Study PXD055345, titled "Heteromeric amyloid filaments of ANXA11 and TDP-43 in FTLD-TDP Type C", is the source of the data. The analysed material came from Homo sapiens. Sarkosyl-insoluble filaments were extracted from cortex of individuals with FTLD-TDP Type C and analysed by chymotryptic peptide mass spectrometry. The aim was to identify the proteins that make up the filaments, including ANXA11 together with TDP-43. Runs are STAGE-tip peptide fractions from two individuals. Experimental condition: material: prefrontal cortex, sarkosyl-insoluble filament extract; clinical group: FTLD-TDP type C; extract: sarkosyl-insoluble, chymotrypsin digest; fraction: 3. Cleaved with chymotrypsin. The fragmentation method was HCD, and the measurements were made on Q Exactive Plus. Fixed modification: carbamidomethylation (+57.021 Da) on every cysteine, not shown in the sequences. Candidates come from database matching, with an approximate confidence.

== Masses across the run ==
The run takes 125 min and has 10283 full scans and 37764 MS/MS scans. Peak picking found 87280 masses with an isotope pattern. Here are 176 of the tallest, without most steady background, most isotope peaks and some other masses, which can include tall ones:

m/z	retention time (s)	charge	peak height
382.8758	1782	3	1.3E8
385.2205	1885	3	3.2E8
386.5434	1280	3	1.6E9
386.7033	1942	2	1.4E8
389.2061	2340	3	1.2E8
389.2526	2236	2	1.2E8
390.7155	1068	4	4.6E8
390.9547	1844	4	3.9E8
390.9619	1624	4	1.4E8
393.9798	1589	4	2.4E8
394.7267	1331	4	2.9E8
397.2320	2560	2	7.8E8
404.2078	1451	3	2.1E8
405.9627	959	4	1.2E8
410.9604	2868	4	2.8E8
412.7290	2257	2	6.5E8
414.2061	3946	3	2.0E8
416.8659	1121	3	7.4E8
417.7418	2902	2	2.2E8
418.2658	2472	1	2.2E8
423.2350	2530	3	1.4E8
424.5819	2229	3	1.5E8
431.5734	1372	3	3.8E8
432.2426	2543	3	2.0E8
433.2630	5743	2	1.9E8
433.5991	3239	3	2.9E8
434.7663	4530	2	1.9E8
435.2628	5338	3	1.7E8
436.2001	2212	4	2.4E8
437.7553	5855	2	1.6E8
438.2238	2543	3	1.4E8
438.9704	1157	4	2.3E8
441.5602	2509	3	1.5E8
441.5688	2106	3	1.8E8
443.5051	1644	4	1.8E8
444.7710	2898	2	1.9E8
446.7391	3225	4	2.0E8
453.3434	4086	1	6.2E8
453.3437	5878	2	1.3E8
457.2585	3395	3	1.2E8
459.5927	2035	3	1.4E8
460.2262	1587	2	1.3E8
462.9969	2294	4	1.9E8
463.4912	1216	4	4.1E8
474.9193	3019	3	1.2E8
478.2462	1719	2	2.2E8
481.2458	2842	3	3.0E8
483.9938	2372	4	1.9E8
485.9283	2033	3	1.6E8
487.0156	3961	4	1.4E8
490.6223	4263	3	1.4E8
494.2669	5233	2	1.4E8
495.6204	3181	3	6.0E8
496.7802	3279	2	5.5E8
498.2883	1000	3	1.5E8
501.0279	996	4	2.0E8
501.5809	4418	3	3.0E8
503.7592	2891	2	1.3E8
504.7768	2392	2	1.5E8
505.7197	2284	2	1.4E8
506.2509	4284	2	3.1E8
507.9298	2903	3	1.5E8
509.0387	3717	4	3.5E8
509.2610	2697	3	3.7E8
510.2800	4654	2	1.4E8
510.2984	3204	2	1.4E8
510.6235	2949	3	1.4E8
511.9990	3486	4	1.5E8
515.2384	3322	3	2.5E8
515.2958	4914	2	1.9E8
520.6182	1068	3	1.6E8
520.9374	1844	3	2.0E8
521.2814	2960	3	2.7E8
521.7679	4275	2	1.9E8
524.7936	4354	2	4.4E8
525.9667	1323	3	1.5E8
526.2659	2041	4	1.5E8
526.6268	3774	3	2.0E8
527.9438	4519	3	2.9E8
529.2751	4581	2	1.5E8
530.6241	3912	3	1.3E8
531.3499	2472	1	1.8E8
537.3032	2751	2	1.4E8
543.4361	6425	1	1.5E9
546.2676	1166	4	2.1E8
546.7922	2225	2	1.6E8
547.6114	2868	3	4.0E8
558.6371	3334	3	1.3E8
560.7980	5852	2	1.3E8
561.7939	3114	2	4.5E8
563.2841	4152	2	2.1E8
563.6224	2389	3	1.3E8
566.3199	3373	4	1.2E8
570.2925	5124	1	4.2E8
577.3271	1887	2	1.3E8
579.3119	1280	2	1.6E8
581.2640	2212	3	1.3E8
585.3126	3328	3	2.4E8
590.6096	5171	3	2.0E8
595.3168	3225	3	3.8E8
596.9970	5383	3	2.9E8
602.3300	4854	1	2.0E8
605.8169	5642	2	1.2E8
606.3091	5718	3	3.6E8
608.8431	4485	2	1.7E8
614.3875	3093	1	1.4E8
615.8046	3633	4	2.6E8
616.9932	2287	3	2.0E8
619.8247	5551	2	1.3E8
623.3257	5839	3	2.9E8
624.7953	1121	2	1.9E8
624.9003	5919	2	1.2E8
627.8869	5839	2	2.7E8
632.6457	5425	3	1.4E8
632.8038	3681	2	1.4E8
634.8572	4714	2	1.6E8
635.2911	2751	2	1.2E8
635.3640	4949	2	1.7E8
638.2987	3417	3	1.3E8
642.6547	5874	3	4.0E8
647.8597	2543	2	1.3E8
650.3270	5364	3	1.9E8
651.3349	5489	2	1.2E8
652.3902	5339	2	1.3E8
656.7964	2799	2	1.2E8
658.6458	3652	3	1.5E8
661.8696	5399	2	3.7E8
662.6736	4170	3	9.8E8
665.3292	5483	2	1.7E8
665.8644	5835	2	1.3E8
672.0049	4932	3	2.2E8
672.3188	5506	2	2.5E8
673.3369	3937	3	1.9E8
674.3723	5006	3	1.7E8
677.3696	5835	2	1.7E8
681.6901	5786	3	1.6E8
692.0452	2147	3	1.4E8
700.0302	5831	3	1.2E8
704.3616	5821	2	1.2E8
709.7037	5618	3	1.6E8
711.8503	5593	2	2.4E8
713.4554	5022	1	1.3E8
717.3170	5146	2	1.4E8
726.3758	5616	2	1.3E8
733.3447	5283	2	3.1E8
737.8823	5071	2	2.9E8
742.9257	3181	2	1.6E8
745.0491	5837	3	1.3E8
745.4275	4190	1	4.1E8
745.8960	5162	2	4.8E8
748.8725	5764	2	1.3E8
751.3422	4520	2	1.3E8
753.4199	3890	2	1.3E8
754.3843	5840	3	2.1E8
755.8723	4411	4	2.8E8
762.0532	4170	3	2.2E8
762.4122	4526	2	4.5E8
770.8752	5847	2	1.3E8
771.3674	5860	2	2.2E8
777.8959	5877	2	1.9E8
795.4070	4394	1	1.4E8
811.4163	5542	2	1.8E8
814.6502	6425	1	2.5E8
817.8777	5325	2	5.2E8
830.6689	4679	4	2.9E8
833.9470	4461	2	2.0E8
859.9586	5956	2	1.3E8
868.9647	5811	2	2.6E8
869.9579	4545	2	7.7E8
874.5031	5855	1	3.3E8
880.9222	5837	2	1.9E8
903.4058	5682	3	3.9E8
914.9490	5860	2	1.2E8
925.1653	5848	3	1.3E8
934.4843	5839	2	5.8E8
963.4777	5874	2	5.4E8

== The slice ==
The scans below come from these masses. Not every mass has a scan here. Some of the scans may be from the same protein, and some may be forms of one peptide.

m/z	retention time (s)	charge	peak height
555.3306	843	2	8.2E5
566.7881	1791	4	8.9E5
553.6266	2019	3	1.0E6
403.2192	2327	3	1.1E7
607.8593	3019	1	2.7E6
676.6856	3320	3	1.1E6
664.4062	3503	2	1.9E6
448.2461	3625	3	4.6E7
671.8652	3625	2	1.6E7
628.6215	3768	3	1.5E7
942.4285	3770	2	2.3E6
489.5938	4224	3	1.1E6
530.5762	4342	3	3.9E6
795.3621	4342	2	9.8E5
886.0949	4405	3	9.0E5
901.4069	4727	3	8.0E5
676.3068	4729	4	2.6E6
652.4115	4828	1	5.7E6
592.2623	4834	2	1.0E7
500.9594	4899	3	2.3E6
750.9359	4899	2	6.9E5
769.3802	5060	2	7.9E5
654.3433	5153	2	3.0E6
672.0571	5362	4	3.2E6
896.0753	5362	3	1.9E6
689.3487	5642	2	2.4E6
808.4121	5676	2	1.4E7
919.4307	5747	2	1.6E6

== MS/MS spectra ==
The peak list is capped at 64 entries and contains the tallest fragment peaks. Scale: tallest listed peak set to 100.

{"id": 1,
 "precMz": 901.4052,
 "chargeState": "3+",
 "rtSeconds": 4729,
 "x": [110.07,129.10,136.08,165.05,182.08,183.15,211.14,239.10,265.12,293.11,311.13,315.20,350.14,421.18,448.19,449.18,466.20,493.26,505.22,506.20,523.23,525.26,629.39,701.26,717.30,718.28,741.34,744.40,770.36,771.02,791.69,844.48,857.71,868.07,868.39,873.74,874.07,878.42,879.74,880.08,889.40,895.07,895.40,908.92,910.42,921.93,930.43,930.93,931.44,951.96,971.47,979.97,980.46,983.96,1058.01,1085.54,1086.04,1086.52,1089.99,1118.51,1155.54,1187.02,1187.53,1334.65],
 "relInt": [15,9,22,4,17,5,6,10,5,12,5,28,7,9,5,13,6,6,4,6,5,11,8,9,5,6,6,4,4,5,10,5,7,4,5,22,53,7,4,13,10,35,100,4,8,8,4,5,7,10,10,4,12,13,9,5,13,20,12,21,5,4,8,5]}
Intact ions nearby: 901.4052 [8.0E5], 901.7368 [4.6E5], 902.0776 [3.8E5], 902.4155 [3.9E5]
Marked peaks: y5 at 629.39 | y5 2+ at 315.20 | y6 +D at 744.40 | y9 2+ +M(+15.99)SA at 525.26 | y16 2+ at 910.42 | y17 2+ +F at 983.96 | y19 2+ +PD at 1089.99 | y20 2+ +G at 1118.51 | y21 3+ +H at 791.69 | b4 at 466.20 | b5 +G at 523.23 | y9-CH4SO 2+ at 493.26 | y16-CH4SO 2+ at 878.42 | y17-CH4SO 2+ at 951.96 | b3-H2O at 311.13 | b4-H2O at 448.19 | b4-NH3 at 449.18 | b5-H2O at 505.22 | b5-NH3 at 506.20 | b7-H2O at 717.30 | b7-NH3 at 718.28 | parent-CH4SO 3+ at 879.74 | parent-H2O 3+ at 895.07 | parent-NH3 3+ at 895.40 | int(EHGP) at 421.18 | H immonium at 110.07 | parent-CH4SO 3+ M+1 at 880.08
Leading candidate: QAEHGPDFPWSVGEDM(+15.99)SADGRRQL with an M+1 precursor
Conf.: 0.90
Lower-ranked matches: n/a

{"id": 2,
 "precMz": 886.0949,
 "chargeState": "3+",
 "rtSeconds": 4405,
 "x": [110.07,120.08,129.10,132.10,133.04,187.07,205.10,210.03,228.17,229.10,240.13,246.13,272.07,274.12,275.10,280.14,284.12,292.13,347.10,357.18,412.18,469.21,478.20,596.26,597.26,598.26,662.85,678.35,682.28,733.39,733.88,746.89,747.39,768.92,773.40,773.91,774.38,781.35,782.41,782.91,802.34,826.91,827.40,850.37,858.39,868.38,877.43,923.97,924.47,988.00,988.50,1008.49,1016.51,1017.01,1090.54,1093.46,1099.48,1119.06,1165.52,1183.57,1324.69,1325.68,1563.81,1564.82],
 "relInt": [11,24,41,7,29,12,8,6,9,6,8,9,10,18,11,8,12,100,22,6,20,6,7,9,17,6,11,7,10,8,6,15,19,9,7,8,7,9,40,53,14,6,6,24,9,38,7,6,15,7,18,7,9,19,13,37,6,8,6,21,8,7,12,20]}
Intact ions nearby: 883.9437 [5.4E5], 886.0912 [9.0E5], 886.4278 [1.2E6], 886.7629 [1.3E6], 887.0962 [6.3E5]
Marked peaks: y1 +L at 132.10 | y2 +C at 292.13 | y4 +GE at 478.20 | y6 +GF at 682.28 | y10 at 1093.46 | b2 +VK at 228.17 | b13 at 1324.69 | b13 2+ at 662.85 | b15 2+ +PA at 746.89 | b16 +A at 1563.81 | b16 2+ at 782.41 | b19 2+ +PGE at 923.97 | b20 2+ +Q at 988.00 | b21 2+ +G at 1016.51 | y2-H2O at 274.12 | b16-H2O 2+ at 773.40 | int(PAA) at 240.13 | int(PGE) at 284.12 | int(GEC) at 347.10 | int(PGEQ) at 412.18 | int(PGEQG) at 469.21 | H immonium at 110.07 | F immonium at 120.08 | C(cam) immonium at 133.04 | b15 2+ M+1 at 747.39 | b16 2+ M+1 at 782.91 | b21 2+ M+1 at 1017.01 | b16 M+1 at 1564.82
Leading candidate: VKEAGLNVTTSHSPAAPGEQGFGECL
Conf.: 0.90
Lower-ranked matches: n/a

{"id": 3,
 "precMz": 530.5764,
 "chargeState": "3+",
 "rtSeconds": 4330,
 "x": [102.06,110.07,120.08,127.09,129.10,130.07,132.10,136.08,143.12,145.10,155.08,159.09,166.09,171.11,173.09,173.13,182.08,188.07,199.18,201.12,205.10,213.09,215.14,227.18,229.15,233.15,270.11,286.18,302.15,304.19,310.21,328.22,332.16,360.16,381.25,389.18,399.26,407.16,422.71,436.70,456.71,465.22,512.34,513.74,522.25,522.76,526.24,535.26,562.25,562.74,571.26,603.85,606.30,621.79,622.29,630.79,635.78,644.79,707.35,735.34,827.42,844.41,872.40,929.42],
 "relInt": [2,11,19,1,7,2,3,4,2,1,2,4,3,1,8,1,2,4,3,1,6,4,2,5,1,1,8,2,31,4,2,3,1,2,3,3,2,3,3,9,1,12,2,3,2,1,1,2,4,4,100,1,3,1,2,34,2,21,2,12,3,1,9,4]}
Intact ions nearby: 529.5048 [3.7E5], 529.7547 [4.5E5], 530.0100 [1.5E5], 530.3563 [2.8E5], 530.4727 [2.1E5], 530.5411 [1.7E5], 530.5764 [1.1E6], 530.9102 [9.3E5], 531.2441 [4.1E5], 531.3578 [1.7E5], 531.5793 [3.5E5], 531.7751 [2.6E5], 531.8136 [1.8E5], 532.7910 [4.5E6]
Marked peaks: y1 +W at 205.10 | y2 +P at 302.15 | b4 at 535.26 | b5 +A at 606.30 | b6 +E at 735.34 | b7 +H at 872.40 | b7 2+ at 436.70 | b8 +G at 929.42 | b8 2+ at 465.22 | b9 2+ +P at 513.74 | b10 2+ +D at 571.26 | b11 2+ +F at 644.79 | b8-NH3 2+ at 456.71 | b10-H2O 2+ at 562.25 | b10-NH3 2+ at 562.74 | b11-H2O 2+ at 635.78 | a6 at 707.35 | a7 at 844.41 | int(GP-CO) at 127.09 | int(GP) at 155.08 | int(PD) at 213.09 | int(GPD) at 270.11 | int(PDF) at 360.16 | E immonium at 102.06 | H immonium at 110.07 | F immonium at 120.08 | Y immonium at 136.08 | W immonium at 159.09
Leading candidate: RSYQAEHGPDFPW
Conf.: 0.99
Lower-ranked matches: n/a

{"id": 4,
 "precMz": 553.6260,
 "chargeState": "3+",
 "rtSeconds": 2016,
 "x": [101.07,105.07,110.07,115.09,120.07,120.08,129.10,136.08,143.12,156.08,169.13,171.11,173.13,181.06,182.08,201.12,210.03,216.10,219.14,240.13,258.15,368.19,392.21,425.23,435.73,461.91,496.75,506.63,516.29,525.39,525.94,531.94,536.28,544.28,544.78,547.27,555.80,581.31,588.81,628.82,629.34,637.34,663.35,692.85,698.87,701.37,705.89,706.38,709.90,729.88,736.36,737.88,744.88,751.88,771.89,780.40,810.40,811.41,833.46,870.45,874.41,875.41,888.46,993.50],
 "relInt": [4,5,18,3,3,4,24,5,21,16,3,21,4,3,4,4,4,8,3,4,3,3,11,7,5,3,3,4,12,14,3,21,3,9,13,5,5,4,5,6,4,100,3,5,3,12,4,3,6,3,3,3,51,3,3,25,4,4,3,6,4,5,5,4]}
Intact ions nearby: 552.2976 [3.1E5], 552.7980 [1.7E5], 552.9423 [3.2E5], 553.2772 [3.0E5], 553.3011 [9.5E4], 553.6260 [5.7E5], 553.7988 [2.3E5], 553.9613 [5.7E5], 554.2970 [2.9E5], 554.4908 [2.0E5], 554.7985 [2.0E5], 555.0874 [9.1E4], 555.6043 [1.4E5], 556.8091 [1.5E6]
Marked peaks: y1 +Y at 182.08 | y4 +RRS at 581.31 | y8 2+ at 496.75 | y10 2+ +AL at 588.81 | y11 2+ +P at 637.34 | y12 2+ +Q at 701.37 | y13 2+ +S at 744.88 | y14 2+ +A at 780.40 | b2 +VA at 171.11 | b3 +S at 258.15 | y9-H2O 2+ at 544.28 | y9-NH3 2+ at 544.78 | y11-NH3 2+ at 628.82 | y12-NH3 2+ at 692.85 | y13-NH3 2+ at 736.36 | y14-NH3 2+ at 771.89 | b3-H2O at 240.13 | b4-H2O at 368.19 | b6-H2O at 536.28 | a2 at 143.12 | int(SQ) at 216.10 | Q immonium at 101.07 | Y immonium at 136.08
Leading candidate: VASQPALQGPERRSY
Conf.: 0.99
Lower-ranked matches: n/a

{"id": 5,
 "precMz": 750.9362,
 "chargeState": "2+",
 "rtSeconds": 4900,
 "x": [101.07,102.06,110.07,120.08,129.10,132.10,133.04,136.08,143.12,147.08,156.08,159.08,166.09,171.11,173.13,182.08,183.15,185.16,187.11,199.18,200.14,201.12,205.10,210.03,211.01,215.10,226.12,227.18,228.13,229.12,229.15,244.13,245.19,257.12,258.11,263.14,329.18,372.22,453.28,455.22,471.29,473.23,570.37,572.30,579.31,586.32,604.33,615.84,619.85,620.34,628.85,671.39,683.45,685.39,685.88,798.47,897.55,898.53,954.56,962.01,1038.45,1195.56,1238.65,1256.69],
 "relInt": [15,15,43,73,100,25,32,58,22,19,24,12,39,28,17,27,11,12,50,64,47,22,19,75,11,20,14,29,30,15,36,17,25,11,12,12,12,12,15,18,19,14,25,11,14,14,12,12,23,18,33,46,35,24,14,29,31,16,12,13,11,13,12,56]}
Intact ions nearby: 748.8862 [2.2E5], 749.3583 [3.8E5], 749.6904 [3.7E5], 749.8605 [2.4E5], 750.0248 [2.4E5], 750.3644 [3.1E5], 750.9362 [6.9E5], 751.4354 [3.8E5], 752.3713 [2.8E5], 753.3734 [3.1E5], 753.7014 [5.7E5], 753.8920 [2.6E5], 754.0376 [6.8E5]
Marked peaks: y1 +L at 132.10 | y2 +I at 245.19 | y7 at 604.33 | b2 +KD at 244.13 | b3 +K at 372.22 | b4 +V at 471.29 | b5 +V at 570.37 | b6 +L at 683.45 | b7 +D at 798.47 | b8 +V at 897.55 | b9 +G at 954.56 | b13 at 1256.69 | b13 2+ at 628.85 | b14 2+ +I at 685.39 | y2-H2O at 227.18 | y7-H2O at 586.32 | b2-H2O at 226.12 | b4-H2O at 453.28 | b13-H2O at 1238.65 | b13-H2O 2+ at 619.85 | b13-NH3 2+ at 620.34 | int(GTGI) at 329.18
Leading candidate: KDKVVLDVGSGTGIL
Conf.: 0.99
Lower-ranked matches: n/a

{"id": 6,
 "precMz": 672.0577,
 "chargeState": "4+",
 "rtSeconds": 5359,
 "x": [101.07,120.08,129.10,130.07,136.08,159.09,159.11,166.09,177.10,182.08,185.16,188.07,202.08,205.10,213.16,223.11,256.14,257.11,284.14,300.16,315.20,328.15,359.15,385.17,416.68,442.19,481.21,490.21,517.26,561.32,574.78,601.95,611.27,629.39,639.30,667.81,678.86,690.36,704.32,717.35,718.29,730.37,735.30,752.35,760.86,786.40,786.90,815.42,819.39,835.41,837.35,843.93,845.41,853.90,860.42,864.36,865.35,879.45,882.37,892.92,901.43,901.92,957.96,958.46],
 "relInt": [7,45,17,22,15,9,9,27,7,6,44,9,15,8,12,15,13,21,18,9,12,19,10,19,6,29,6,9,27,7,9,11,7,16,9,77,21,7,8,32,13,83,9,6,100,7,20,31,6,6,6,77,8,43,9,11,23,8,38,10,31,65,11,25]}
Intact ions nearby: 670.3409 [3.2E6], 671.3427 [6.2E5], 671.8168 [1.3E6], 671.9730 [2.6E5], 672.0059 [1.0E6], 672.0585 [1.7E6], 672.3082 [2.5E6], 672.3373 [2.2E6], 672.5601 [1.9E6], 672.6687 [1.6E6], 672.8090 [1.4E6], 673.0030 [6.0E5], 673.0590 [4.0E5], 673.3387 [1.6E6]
Marked peaks: y5 at 629.39 | y5 2+ at 315.20 | y9 2+ at 517.26 | y10 2+ +D at 574.78 | y11 2+ +E at 639.30 | y12 2+ +G at 667.81 | y13 2+ +V at 717.35 | y14 2+ +S at 760.86 | y15 2+ +W at 853.90 | y16 3+ +P at 601.95 | b7 at 735.30 | b8 +F at 882.37 | b9 2+ +P at 490.21 | y14-NH3 2+ at 752.35 | b7-H2O 2+ at 359.15 | b8-H2O at 864.36 | b8-NH3 at 865.35 | b9-H2O 2+ at 481.21 | a1 at 101.07 | F immonium at 120.08 | W immonium at 159.09
Leading candidate: QAEHGPDFPWSVGEDMSADGRRQL
Conf.: 0.90
Lower-ranked matches: n/a

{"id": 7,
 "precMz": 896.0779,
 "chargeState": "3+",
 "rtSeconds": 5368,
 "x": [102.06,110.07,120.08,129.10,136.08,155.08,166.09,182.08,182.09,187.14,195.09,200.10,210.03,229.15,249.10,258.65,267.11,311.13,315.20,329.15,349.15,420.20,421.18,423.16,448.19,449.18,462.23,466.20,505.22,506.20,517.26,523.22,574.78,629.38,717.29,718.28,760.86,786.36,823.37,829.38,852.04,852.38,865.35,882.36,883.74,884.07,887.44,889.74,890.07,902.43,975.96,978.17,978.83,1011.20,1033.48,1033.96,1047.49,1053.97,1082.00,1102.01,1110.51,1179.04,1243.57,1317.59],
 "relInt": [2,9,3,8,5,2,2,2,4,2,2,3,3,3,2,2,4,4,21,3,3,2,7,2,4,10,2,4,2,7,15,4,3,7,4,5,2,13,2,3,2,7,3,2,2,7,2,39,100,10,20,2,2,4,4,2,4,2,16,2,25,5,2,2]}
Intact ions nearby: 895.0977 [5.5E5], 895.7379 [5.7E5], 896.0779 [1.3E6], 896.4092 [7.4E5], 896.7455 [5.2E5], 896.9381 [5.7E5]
Marked peaks: y5 at 629.38 | y5 2+ at 315.20 | y9 2+ at 517.26 | y10 2+ +D at 574.78 | y14 2+ at 760.86 | y16 2+ +PW at 902.43 | y17 2+ +F at 975.96 | y19 2+ +PD at 1082.00 | y20 2+ +G at 1110.51 | y21 2+ +H at 1179.04 | y21 3+ at 786.36 | y22 2+ +E at 1243.57 | y22 3+ at 829.38 | b2 +QA at 200.10 | b3 +E at 329.15 | b4 +H at 466.20 | b5 +G at 523.22 | y12-NH3 at 1317.59 | y20-NH3 2+ at 1102.01 | b2-H2O at 182.09 | b3-H2O at 311.13 | b4-H2O at 448.19 | b4-NH3 at 449.18 | b5-H2O at 505.22 | b5-NH3 at 506.20 | b7-H2O at 717.29 | b7-NH3 at 718.28 | b8-NH3 at 865.35 | parent-H2O 3+ at 889.74 | parent-NH3 3+ at 890.07 | int(GP) at 155.08 | int(HG) at 195.09 | int(EH-H2O) at 249.10 | int(EH) at 267.11 | int(EHGP) at 421.18 | E immonium at 102.06 | H immonium at 110.07 | F immonium at 120.08
Leading candidate: QAEHGPDFPWSVGEDMSADGRRQL with an M+1 precursor
Conf.: 0.90
Lower-ranked matches: n/a

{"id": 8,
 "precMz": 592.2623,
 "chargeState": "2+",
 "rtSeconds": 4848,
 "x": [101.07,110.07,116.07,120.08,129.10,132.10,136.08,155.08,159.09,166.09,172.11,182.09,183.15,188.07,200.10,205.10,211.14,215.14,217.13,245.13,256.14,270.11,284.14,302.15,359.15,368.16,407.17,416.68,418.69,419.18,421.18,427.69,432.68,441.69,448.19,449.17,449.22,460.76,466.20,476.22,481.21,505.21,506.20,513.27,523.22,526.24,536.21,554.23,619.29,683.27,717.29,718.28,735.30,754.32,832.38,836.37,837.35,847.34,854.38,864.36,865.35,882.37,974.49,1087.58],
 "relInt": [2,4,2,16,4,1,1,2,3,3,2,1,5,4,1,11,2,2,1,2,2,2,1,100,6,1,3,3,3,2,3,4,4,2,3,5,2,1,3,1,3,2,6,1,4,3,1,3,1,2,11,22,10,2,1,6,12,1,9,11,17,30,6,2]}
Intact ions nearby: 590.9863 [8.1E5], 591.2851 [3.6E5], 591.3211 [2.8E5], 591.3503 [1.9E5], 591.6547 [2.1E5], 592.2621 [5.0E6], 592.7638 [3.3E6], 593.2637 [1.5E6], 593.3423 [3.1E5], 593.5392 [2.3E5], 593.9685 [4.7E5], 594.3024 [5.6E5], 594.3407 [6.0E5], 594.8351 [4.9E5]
Compared with scan 3, this peptide measures about 406.20 Da lighter. The peaks in common include scan 3's y1 and y2. Moved by the same mass, divided by the ion's charge: scan 3's b5 to 200.10 (b2 here), b7 to 466.20 (b4 here), b8 to 523.22 (b5 here), b10 2+ to 368.16 (b7 2+ here), b11 2+ to 441.69 (b8 2+ here).
Marked peaks: y1 +W at 205.10 | y2 +P at 302.15 | y3 +F at 449.22 | b2 +QA at 200.10 | b4 +EH at 466.20 | b5 +G at 523.22 | b7 +PD at 735.30 | b7 2+ at 368.16 | b8 +F at 882.37 | b8 2+ at 441.69 | y2-H2O at 284.14 | y7-H2O 2+ at 419.18 | b2-H2O at 182.09 | b4-H2O at 448.19 | b5-H2O at 505.21 | b5-NH3 at 506.20 | b7-H2O at 717.29 | b7-NH3 at 718.28 | b7-H2O 2+ at 359.15 | b8-H2O at 864.36 | b8-NH3 at 865.35 | b8-H2O 2+ at 432.68 | b9-H2O 2+ at 481.21 | a1 at 101.07 | a2 at 172.11 | a8 at 854.38 | int(GP) at 155.08 | int(FP-CO) at 217.13 | int(FP) at 245.13 | int(GPD) at 270.11 | int(HGPD) at 407.17 | int(EHGP) at 421.18 | H immonium at 110.07 | F immonium at 120.08 | W immonium at 159.09
Leading candidate: QAEHGPDFPW
Conf.: 0.99
Lower-ranked matches: n/a

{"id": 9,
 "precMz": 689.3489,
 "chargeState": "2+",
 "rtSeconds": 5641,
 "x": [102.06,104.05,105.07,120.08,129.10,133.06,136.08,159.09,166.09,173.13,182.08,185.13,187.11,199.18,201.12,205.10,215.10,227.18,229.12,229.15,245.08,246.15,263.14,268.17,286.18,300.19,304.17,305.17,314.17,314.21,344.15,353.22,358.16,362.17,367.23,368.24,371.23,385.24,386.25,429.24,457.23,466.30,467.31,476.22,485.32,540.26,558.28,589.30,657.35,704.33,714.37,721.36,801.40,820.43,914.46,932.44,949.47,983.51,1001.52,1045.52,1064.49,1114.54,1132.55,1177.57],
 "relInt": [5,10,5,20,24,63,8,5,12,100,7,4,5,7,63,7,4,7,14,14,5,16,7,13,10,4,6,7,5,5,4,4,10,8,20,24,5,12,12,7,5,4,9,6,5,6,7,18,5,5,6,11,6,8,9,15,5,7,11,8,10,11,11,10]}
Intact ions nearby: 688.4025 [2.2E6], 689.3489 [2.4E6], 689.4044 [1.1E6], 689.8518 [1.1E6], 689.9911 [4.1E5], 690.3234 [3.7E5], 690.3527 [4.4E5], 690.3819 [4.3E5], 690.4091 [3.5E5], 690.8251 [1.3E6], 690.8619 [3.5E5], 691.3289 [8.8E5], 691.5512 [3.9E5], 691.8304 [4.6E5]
Marked peaks: y1 +N at 133.06 | y2 +I at 246.15 | y6 at 721.36 | y7 +V at 820.43 | y8 +E at 949.47 | y9 +D at 1064.49 | y10 +L at 1177.57 | b2 +SI at 201.12 | b3 +L at 314.21 | b4 +D at 429.24 | b5 +E at 558.28 | b6 +V at 657.35 | b9 +KES at 1001.52 | b10 +M at 1132.55 | y2-NH3 at 229.12 | y6-NH3 at 704.33 | y8-NH3 at 932.44 | b5-H2O at 540.26 | b9-H2O at 983.51 | b10-H2O at 1114.54 | a2 at 173.13 | int(IL-CO) at 199.18 | int(IL) at 227.18 | int(DE) at 245.08 | int(DEV) at 344.15 | int(LDE) at 358.16 | int(LDEV) at 457.23 | int(KESM) at 476.22 | E immonium at 102.06 | M immonium at 104.05
Leading candidate: SILDEVKESMIN
Conf.: 0.99
Lower-ranked matches: n/a

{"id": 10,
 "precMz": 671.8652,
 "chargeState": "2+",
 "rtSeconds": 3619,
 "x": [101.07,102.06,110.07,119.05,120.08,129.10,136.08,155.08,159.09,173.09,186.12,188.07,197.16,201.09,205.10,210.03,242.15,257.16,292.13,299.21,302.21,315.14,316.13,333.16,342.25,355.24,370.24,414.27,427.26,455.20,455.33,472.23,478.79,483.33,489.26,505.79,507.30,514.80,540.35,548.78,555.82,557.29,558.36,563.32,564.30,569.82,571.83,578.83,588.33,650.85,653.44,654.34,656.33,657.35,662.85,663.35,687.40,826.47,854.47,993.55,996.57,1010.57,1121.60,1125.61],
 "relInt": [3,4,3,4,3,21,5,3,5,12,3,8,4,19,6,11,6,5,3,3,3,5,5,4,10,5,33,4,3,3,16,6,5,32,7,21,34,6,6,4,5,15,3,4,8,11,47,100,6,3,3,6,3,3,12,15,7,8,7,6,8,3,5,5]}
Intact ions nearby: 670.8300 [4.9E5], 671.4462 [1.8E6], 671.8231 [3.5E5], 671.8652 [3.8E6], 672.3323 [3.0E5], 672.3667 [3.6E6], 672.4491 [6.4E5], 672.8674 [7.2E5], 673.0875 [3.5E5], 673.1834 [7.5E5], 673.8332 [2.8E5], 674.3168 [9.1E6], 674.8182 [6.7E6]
Marked peaks: y1 +W at 205.10 | y2 +Q at 333.16 | y3 +R at 489.26 | y4 +V at 588.33 | y5 +V at 687.40 | y8 2+ +GLR at 507.30 | y9 2+ +E at 571.83 | b2 +AE at 201.09 | b6 at 656.33 | b8 +VV at 854.47 | b9 +R at 1010.57 | b9 2+ at 505.79 | b10 2+ +Q at 569.82 | y2-H2O at 315.14 | y2-NH3 at 316.13 | y3-NH3 at 472.23 | y6-NH3 at 826.47 | y8-NH3 at 996.57 | y9-NH3 at 1125.61 | y9-NH3 2+ at 563.32 | b9-NH3 at 993.55 | b10-NH3 at 1121.60 | a2 at 173.09 | parent-NH3 2+ at 663.35 | Q immonium at 101.07 | E immonium at 102.06 | W immonium at 159.09
Leading candidate: AEEGLRVVRQW
Conf.: 0.99
Lower-ranked matches: n/a

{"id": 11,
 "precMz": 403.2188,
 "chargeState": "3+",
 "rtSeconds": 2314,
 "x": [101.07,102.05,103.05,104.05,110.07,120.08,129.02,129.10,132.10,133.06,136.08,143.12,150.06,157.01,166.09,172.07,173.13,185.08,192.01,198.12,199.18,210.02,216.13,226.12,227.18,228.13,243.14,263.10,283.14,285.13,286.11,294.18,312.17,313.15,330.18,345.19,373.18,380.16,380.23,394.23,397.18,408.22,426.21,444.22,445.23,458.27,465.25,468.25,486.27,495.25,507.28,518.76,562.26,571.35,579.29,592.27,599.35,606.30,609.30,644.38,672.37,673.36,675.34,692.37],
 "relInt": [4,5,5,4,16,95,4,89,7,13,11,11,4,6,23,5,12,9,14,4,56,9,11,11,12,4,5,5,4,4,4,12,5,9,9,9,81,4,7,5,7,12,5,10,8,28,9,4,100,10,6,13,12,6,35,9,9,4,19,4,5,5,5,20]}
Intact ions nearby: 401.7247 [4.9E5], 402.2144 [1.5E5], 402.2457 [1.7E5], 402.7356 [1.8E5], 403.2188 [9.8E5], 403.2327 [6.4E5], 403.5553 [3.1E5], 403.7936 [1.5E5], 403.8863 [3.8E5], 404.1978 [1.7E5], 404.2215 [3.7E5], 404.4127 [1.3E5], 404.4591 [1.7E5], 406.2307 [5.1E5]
Marked peaks: y1 +F at 166.09 | y3 +KN at 408.22 | y4 +S at 495.25 | y5 +N at 609.30 | b3 +RSE at 373.18 | b4 +I at 486.27 | b5 +I at 599.35 | y2-NH3 at 263.10 | y5-NH3 at 592.27 | a3 at 345.19 | a4 at 458.27 | a5 at 571.35 | int(NSK-H2O) at 312.17 | int(NSK) at 330.18 | int(NSKN) at 444.22 | E immonium at 102.05 | F immonium at 120.08
Leading candidate: RSEIINSKNF
Conf.: 0.99
Lower-ranked matches: n/a

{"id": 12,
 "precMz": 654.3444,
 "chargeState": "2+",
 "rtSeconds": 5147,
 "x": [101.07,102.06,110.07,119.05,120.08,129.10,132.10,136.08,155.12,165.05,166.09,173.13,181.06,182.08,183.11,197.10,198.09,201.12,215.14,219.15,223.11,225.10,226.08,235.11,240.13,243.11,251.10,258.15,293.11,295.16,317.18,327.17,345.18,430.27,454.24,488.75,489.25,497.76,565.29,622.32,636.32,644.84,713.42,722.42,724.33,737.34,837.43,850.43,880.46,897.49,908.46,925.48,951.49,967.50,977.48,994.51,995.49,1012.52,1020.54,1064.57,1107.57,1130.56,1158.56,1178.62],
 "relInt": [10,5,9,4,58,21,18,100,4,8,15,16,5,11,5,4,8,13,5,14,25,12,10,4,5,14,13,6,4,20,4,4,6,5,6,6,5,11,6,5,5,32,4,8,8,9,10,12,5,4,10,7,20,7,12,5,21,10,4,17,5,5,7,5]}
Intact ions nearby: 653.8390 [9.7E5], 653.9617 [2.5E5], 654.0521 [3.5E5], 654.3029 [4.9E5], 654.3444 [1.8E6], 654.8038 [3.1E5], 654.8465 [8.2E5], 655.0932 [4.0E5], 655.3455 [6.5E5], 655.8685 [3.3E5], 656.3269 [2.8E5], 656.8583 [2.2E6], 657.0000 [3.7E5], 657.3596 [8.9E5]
Marked peaks: y1 +F at 166.09 | y5 at 622.32 | y6 +D at 737.34 | y7 +I at 850.43 | y9 +GL at 1020.54 | y10 +S at 1107.57 | b2 +LS at 201.12 | b4 +SG at 345.18 | b2-H2O at 183.11 | b4-H2O at 327.17 | a2 at 173.13 | a4 at 317.18 | int(SGL-H2O) at 240.13 | int(SGL) at 258.15 | F immonium at 120.08
Leading candidate: LSSGLIDKVDNF
Conf.: 0.99
Lower-ranked matches: n/a

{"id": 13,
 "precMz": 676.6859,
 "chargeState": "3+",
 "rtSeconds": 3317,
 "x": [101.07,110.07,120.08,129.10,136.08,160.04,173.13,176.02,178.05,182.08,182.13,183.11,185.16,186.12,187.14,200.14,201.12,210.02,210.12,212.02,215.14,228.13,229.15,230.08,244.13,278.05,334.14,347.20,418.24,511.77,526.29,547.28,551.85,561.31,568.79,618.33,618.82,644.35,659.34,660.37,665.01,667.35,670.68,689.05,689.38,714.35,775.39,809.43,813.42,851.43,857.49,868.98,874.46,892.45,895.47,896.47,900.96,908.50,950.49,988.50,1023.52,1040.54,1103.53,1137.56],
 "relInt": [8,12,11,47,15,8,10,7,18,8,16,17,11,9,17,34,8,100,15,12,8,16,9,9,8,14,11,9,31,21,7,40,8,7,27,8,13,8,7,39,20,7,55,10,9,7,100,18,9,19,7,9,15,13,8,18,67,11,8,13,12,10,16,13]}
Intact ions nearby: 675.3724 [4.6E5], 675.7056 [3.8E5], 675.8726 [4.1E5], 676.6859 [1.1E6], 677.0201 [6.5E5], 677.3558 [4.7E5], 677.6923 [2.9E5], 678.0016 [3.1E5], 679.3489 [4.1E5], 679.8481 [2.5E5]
Marked peaks: y3 +ATR at 347.20 | y4 +A at 418.24 | y5 +E at 547.28 | y6 +L at 660.37 | y7 +D at 775.39 | y8 +V at 874.46 | y9 +N at 988.50 | y10 +D at 1103.53 | y17 2+ at 851.43 | y18 2+ +V at 900.96 | y19 2+ +V at 950.49 | b2 +QV at 228.13 | b11 at 1040.54 | y18-NH3 2+ at 892.45 | b2-H2O at 210.12 | b9-NH3 at 809.43 | b10-NH3 at 908.50 | b11-NH3 at 1023.52 | b11-H2O 2+ at 511.77 | b12-NH3 at 1137.56 | b12-H2O 2+ at 568.79 | b13-H2O 2+ at 618.33 | b13-NH3 2+ at 618.82 | a1 at 101.07 | a2 at 200.14 | parent-H2O 3+ at 670.68 | int(DN) at 230.08 | int(AAT) at 244.13
Leading candidate: QVVGRAGTGVDNVDLEAATR
Conf.: 0.99
Lower-ranked matches: n/a

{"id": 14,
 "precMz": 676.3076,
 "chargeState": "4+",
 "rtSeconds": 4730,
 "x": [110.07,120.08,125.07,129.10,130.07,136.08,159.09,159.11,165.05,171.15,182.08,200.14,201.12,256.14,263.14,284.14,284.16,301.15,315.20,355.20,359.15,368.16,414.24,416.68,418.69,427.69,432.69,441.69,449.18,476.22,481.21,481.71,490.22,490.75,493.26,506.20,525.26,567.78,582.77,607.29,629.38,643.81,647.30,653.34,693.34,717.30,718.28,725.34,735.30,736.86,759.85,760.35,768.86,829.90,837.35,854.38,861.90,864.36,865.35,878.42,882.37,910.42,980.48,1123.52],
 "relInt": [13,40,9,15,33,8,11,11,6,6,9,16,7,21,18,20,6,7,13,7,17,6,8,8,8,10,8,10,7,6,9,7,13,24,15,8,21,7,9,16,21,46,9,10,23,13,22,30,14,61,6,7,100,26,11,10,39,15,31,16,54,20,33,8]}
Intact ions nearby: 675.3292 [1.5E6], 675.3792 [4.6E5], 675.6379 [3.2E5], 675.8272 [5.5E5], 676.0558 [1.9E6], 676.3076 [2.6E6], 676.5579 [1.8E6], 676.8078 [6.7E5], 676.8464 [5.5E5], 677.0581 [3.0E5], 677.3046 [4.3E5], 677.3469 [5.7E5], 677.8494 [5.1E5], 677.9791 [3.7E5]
Marked peaks: y5 at 629.38 | y5 2+ at 315.20 | y9 2+ at 525.26 | y10 2+ +D at 582.77 | y11 2+ +E at 647.30 | y13 2+ +VG at 725.34 | y14 2+ +S at 768.86 | y15 2+ +W at 861.90 | y16 2+ +P at 910.42 | y16 3+ at 607.29 | b7 at 735.30 | b7 2+ at 368.16 | b8 +F at 882.37 | b8 2+ at 441.69 | b9 2+ +P at 490.22 | y9-CH4SO 2+ at 493.26 | y13-CH4SO 2+ at 693.34 | y14-CH4SO 2+ at 736.86 | y14-H2O 2+ at 759.85 | y15-CH4SO 2+ at 829.90 | y16-CH4SO 2+ at 878.42 | b4-NH3 at 449.18 | b5-NH3 at 506.20 | b7-H2O at 717.30 | b7-NH3 at 718.28 | b7-H2O 2+ at 359.15 | b8-H2O at 864.36 | b8-NH3 at 865.35 | b8-H2O 2+ at 432.69 | b9-H2O 2+ at 481.21 | b9-NH3 2+ at 481.71 | a3 at 301.15 | a8 at 854.38 | H immonium at 110.07 | F immonium at 120.08 | W immonium at 159.09 | y14-H2O 2+ M+1 at 760.35
Leading candidate: QAEHGPDFPWSVGEDM(+15.99)SADGRRQL with an M+1 precursor
Conf.: 0.90
Lower-ranked matches: n/a

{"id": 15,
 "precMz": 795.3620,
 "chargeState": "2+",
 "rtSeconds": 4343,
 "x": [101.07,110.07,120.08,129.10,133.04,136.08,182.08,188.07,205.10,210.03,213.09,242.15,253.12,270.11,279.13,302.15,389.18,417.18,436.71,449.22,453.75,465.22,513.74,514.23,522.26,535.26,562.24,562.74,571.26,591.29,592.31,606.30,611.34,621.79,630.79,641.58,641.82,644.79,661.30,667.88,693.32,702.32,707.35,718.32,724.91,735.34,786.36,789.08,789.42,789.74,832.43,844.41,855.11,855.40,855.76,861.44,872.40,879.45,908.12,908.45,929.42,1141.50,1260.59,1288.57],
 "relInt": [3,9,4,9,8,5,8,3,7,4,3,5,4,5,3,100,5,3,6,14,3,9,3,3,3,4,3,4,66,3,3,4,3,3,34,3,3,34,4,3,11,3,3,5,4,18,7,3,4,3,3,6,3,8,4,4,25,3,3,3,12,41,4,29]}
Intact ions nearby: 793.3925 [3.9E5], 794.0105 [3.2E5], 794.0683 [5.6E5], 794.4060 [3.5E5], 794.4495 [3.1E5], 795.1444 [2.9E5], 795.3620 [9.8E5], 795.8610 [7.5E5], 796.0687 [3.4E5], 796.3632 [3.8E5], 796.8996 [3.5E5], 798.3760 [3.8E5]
Same neutral mass as scan 3, in a different charge state and at about the same time. Recurring here: that scan's b7 2+, b8, b8 2+, b9 2+, b10 2+, b11 2+, y1 and y2.
Marked peaks: y1 +W at 205.10 | y2 +P at 302.15 | y3 +F at 449.22 | y5 +PD at 661.30 | y6 +G at 718.32 | b4 at 535.26 | b5 +A at 606.30 | b6 +E at 735.34 | b7 +H at 872.40 | b7 2+ at 436.71 | b8 +G at 929.42 | b8 2+ at 465.22 | b9 2+ +P at 513.74 | b10 +D at 1141.50 | b10 2+ at 571.26 | b11 +F at 1288.57 | b11 2+ at 644.79 | b12 2+ +P at 693.32 | b10-H2O 2+ at 562.24 | b10-NH3 2+ at 562.74 | a6 at 707.35 | a7 at 844.41 | parent-H2O 2+ at 786.36 | int(PD) at 213.09 | int(GPD) at 270.11 | int(GPDF) at 417.18 | Q immonium at 101.07 | H immonium at 110.07 | F immonium at 120.08 | Y immonium at 136.08
Leading candidate: RSYQAEHGPDFPW
Conf.: 0.99
Lower-ranked matches: n/a

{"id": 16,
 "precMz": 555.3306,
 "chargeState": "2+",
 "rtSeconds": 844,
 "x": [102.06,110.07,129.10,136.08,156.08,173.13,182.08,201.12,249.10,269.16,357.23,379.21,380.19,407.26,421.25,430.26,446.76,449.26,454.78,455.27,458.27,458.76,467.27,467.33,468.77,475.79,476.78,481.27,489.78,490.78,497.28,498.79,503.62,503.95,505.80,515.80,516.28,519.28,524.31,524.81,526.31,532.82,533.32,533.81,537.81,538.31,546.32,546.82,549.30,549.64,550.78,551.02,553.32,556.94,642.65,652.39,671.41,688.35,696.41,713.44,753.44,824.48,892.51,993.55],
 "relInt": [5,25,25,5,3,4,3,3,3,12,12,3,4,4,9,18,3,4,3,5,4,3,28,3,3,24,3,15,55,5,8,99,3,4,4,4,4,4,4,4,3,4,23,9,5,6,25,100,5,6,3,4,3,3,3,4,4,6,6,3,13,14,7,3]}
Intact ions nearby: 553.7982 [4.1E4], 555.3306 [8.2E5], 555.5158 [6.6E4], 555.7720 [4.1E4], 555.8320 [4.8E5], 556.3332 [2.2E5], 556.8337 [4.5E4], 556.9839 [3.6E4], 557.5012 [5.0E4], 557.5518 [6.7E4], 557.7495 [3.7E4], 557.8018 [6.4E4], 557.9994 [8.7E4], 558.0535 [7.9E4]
Marked peaks: y2 +HL at 269.16 | y4 +RQ at 553.32 | y5 +V at 652.39 | y6 +T at 753.44 | y7 2+ +R at 455.27 | y8 2+ +T at 505.80 | b2 +VT at 201.12 | b3 +R at 357.23 | b4 +T at 458.27 | b6 +VR at 713.44 | b7 2+ +Q at 421.25 | b8 2+ +H at 489.78 | y3-H2O at 379.21 | y3-NH3 at 380.19 | y7-NH3 at 892.51 | y7-NH3 2+ at 446.76 | y8-NH3 at 993.55 | y8-NH3 2+ at 497.28 | b6-NH3 at 696.41 | b7-NH3 at 824.48 | b8-NH3 2+ at 481.27 | a2 at 173.13 | parent-H2O 2+ at 546.32 | parent-NH3 2+ at 546.82 | H immonium at 110.07
Leading candidate: VTRTVRQHL
Conf.: 0.99
Lower-ranked matches: n/a

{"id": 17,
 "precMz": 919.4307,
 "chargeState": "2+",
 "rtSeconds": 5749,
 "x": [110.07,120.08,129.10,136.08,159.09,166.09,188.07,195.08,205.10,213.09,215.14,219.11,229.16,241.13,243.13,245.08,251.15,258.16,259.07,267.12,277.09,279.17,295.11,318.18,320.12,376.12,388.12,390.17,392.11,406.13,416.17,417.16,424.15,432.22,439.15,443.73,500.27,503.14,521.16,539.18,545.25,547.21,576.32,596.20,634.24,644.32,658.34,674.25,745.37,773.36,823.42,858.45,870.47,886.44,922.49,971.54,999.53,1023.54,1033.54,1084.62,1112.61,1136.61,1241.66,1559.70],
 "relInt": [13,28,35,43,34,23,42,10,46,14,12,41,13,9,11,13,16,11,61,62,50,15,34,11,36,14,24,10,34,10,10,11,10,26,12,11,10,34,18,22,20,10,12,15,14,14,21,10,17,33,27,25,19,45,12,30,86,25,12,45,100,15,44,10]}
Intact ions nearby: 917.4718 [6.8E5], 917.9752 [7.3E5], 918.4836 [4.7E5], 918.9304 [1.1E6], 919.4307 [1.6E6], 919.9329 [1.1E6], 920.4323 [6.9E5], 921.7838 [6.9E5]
Marked peaks: y1 +F at 166.09 | y2 +I at 279.17 | y7 at 823.42 | y8 +V at 922.49 | y9 +T at 1023.54 | y10 +L at 1136.61 | b2 +YM at 295.11 | b3 +E at 424.15 | b4 +D at 539.18 | b13 at 1559.70 | a2 at 267.12 | int(MED) at 376.12 | int(TGEE) at 417.16 | F immonium at 120.08 | Y immonium at 136.08
Leading candidate: YMEDYLTVKTGEEIF
Conf.: 0.99
Lower-ranked matches: n/a

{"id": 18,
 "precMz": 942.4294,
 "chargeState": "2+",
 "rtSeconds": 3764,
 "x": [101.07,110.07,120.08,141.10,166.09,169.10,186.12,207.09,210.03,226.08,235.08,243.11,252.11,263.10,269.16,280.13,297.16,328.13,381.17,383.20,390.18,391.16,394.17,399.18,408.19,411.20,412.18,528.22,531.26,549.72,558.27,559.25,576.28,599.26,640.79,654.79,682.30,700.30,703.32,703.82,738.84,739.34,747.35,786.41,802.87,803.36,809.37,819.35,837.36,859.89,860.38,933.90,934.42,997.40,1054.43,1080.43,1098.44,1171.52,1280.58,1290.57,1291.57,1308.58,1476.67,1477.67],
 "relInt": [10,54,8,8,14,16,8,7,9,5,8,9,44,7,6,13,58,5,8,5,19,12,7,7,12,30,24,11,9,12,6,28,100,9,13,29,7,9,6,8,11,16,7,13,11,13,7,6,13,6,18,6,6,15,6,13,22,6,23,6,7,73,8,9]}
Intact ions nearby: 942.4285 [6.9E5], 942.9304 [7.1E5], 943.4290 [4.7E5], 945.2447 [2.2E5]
Marked peaks: y1 +F at 166.09 | y2 +N at 280.13 | y3 +Q at 408.19 | y5 +PA at 576.28 | y7 +PL at 786.41 | b2 +HN at 252.11 | b3 +F at 399.18 | b4 +E at 528.22 | b5 +A at 599.26 | b6 +T at 700.30 | b7 +H at 837.36 | b8 +C at 997.40 | b9 +T at 1098.44 | b9 2+ at 549.72 | b11 +PL at 1308.58 | b11 2+ at 654.79 | b12 2+ +P at 703.32 | b13 +A at 1476.67 | b13 2+ at 738.84 | b14 2+ +Q at 802.87 | b15 2+ +N at 859.89 | y2-NH3 at 263.10 | y3-H2O at 390.18 | y3-NH3 at 391.16 | y5-NH3 at 559.25 | b2-NH3 at 235.08 | b3-H2O at 381.17 | b6-H2O at 682.30 | b7-H2O at 819.35 | b9-H2O at 1080.43 | b11-H2O at 1290.57 | a7 at 809.37 | a11 at 1280.58 | int(PA-CO) at 141.10 | int(PA) at 169.10 | int(QN) at 243.11 | int(PAQ) at 297.16 | int(PAQN) at 411.20 | Q immonium at 101.07 | H immonium at 110.07 | F immonium at 120.08 | b12 2+ M+1 at 703.82 | b13 2+ M+1 at 739.34 | b14 2+ M+1 at 803.36 | b11-H2O M+1 at 1291.57 | b13 M+1 at 1477.67
Leading candidate: HNFEATHCTPLPAQNF
Conf.: 0.99
Lower-ranked matches: n/a

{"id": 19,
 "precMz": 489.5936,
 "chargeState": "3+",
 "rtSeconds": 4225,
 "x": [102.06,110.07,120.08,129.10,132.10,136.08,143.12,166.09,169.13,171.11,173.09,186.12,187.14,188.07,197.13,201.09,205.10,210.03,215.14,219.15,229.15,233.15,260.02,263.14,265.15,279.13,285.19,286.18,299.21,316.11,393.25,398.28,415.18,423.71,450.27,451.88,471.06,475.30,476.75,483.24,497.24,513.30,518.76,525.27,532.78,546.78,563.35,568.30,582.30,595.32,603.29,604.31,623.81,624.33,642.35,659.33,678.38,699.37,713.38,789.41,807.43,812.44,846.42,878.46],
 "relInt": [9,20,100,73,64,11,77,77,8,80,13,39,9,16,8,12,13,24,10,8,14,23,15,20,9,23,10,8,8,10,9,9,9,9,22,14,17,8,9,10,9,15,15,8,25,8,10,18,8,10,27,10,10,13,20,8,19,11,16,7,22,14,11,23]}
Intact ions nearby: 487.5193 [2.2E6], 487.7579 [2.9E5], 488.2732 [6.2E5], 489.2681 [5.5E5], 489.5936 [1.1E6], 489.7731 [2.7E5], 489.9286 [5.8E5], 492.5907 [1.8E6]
Marked peaks: none made
Leading candidate: unidentified

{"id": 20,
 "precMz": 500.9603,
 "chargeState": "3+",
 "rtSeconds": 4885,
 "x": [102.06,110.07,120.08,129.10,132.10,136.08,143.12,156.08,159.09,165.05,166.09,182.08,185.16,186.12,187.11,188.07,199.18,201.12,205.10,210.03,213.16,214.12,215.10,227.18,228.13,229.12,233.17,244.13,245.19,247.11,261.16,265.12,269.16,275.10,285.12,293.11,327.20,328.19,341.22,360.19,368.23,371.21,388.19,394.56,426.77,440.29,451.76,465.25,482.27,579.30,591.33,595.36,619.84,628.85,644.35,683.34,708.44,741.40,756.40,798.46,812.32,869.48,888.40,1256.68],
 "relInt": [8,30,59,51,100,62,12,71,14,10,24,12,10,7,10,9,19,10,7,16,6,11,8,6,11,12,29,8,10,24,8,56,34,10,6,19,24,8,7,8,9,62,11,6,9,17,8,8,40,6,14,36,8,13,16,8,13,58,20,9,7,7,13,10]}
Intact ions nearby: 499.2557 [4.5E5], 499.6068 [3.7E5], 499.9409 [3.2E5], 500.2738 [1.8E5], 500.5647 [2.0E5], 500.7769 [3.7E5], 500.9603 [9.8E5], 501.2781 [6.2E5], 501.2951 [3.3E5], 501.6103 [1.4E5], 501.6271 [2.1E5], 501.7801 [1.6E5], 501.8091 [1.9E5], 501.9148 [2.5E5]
The same neutral mass as scan 5, at another charge and at about the same time. Shared peaks include scan 5's b2, b13, b13 2+, y1 and y2.
Marked peaks: y1 +L at 132.10 | y2 +I at 245.19 | b2 +KD at 244.13 | b13 at 1256.68 | b13 2+ at 628.85 | y2-H2O at 227.18 | b12-H2O 2+ at 591.33 | b13-H2O 2+ at 619.84
Leading candidate: KDKVVLDVGSGTGIL
Conf.: 0.90
Lower-ranked matches: n/a

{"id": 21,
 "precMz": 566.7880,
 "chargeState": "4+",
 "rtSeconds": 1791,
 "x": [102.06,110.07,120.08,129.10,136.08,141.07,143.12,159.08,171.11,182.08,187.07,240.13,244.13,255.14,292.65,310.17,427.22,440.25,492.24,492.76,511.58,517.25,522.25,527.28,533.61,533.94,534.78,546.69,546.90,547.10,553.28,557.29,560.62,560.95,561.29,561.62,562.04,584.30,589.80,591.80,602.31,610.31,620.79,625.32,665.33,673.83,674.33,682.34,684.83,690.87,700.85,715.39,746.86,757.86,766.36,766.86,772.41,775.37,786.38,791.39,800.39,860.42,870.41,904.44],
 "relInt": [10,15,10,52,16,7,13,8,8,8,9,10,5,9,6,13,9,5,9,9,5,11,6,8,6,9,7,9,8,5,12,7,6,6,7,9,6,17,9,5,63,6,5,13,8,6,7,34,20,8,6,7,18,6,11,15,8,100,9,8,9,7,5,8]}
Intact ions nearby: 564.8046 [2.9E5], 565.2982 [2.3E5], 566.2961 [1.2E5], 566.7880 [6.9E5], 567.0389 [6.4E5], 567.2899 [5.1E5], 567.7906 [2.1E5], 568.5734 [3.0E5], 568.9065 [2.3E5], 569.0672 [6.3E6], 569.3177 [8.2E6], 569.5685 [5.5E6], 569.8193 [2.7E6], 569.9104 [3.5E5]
Marked peaks: y1 +Y at 182.08 | y2 +K at 310.17 | y6 at 791.39 | y9 2+ +CVK at 589.80 | y10 2+ +A at 625.32 | y11 2+ +N at 682.34 | y12 2+ +E at 746.86 | y13 2+ +G at 775.37 | y13 3+ at 517.25 | y15 2+ +GL at 860.42 | y18 3+ +LTS at 674.33 | b2 +KD at 244.13 | b6 at 602.31 | b7 +L at 715.39 | b8 +G at 772.41 | y11-NH3 2+ at 673.83 | y13-H2O 2+ at 766.36 | y13-NH3 2+ at 766.86 | b4-H2O at 440.25 | b5-H2O at 527.28 | b6-H2O at 584.30 | b6-H2O 2+ at 292.65 | b17-H2O 2+ at 904.44 | int(GL-CO) at 143.12 | int(GE-CO) at 159.08 | int(GL) at 171.11 | int(GE) at 187.07 | E immonium at 102.06 | H immonium at 110.07 | Y immonium at 136.08
Leading candidate: KDLTSGLGENACVKKSHEKY
Conf.: 0.99
Lower-ranked matches: n/a

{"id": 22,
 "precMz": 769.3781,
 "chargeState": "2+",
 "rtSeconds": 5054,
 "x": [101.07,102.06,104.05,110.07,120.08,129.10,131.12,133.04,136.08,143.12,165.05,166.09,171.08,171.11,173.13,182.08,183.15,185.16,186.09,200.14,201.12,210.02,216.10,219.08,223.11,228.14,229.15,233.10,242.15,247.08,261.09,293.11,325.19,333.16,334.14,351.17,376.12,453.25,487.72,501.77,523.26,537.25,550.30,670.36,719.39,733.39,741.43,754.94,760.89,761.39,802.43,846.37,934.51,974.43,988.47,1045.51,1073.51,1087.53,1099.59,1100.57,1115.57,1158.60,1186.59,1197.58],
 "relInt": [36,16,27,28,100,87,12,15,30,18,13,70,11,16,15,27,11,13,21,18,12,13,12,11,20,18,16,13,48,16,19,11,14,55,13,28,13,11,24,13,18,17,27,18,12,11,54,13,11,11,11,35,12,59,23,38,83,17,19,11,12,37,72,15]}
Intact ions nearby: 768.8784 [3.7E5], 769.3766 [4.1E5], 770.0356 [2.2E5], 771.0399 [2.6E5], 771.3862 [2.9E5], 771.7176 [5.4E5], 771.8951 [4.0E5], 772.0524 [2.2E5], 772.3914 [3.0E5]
Marked peaks: y1 +F at 166.09 | y2 +G at 223.11 | y3 +Q at 351.17 | b2 +ME at 261.09 | b7 at 846.37 | b8 +Q at 974.43 | b8 2+ at 487.72 | b9 +V at 1073.51 | b9 2+ at 537.25 | b10 +L at 1186.59 | y3-H2O at 333.16 | y3-NH3 at 334.14 | a2 at 233.10 | a9 at 1045.51 | a10 at 1158.60 | Q immonium at 101.07 | E immonium at 102.06 | M immonium at 104.05 | F immonium at 120.08
Leading candidate: MESLRNDQVLQGF with an M+1 precursor
Conf.: 0.99
Lower-ranked matches: n/a

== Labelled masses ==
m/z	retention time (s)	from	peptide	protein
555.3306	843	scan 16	VTRTVRQHL	ABHD16A
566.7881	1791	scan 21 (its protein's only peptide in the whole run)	KDLTSGLGENACVKKSHEKY	UBR3 (rests on one peptide)
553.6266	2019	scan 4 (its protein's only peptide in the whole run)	VASQPALQGPERRSY	HSPG2 (rests on one peptide)
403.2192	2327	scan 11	RSEIINSKNF	TMEM43
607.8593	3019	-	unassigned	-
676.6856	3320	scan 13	QVVGRAGTGVDNVDLEAATR	PHGDH
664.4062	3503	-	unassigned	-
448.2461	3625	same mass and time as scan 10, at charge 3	AEEGLRVVRQW	ABHD16A
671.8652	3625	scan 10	AEEGLRVVRQW	ABHD16A
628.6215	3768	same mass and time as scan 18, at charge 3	HNFEATHCTPLPAQNF	ABHD16A
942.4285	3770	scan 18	HNFEATHCTPLPAQNF	ABHD16A
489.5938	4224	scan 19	unassigned	-
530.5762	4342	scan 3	RSYQAEHGPDFPW	ABHD16A
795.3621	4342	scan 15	RSYQAEHGPDFPW	ABHD16A
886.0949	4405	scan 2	VKEAGLNVTTSHSPAAPGEQGFGECL	PHGDH
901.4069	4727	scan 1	QAEHGPDFPWSVGEDM(+15.99)SADGRRQL with an M+1 precursor	ABHD16A
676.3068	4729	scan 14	QAEHGPDFPWSVGEDM(+15.99)SADGRRQL with an M+1 precursor	ABHD16A
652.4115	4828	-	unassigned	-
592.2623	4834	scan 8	QAEHGPDFPW	ABHD16A
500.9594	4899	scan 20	KDKVVLDVGSGTGIL	PRMT1 (or a close relative)
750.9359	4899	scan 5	KDKVVLDVGSGTGIL	PRMT1 (or a close relative)
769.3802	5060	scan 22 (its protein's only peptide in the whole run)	MESLRNDQVLQGF with an M+1 precursor	UBR3 (rests on one peptide)
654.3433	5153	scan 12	LSSGLIDKVDNF	TMEM43
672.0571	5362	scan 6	QAEHGPDFPWSVGEDMSADGRRQL	ABHD16A
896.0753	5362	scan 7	QAEHGPDFPWSVGEDMSADGRRQL with an M+1 precursor	ABHD16A
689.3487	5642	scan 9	SILDEVKESMIN	FSD1L
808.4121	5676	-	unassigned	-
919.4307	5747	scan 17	YMEDYLTVKTGEEIF	PRMT1

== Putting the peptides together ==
- Scans 1, 3, 6, 7, 8, 10, 14, 15, 16 and 18: 6 peptides of Phosphatidylserine lipase ABHD16A (ABHD16A, O95870). These scans cover residues 399-407, 463-473, 501-527 and 537-552 of its 558 residues.
- Scans 2 and 13: 2 peptides of D-3-phosphoglycerate dehydrogenase (PHGDH, O43175). These scans cover residues 71-90 and 397-422 of its 533 residues.
- Scans 5, 17 and 20: 2 peptides of Protein arginine N-methyltransferase 1 (PRMT1, Q99873). These scans cover residues 88-102 and 318-332 of its 371 residues. 1 of the peptides could also come from a close relative.
- Scans 11 and 12: 2 peptides of Transmembrane protein 43 (TMEM43, Q9BTV4). These scans cover residues 152-161 and 192-203 of its 400 residues.
- Scans 21 and 22: 2 peptides of E3 ubiquitin-protein ligase UBR3 (UBR3, Q6ZT12). These scans cover residues 277-296 and 1339-1351 of its 1888 residues.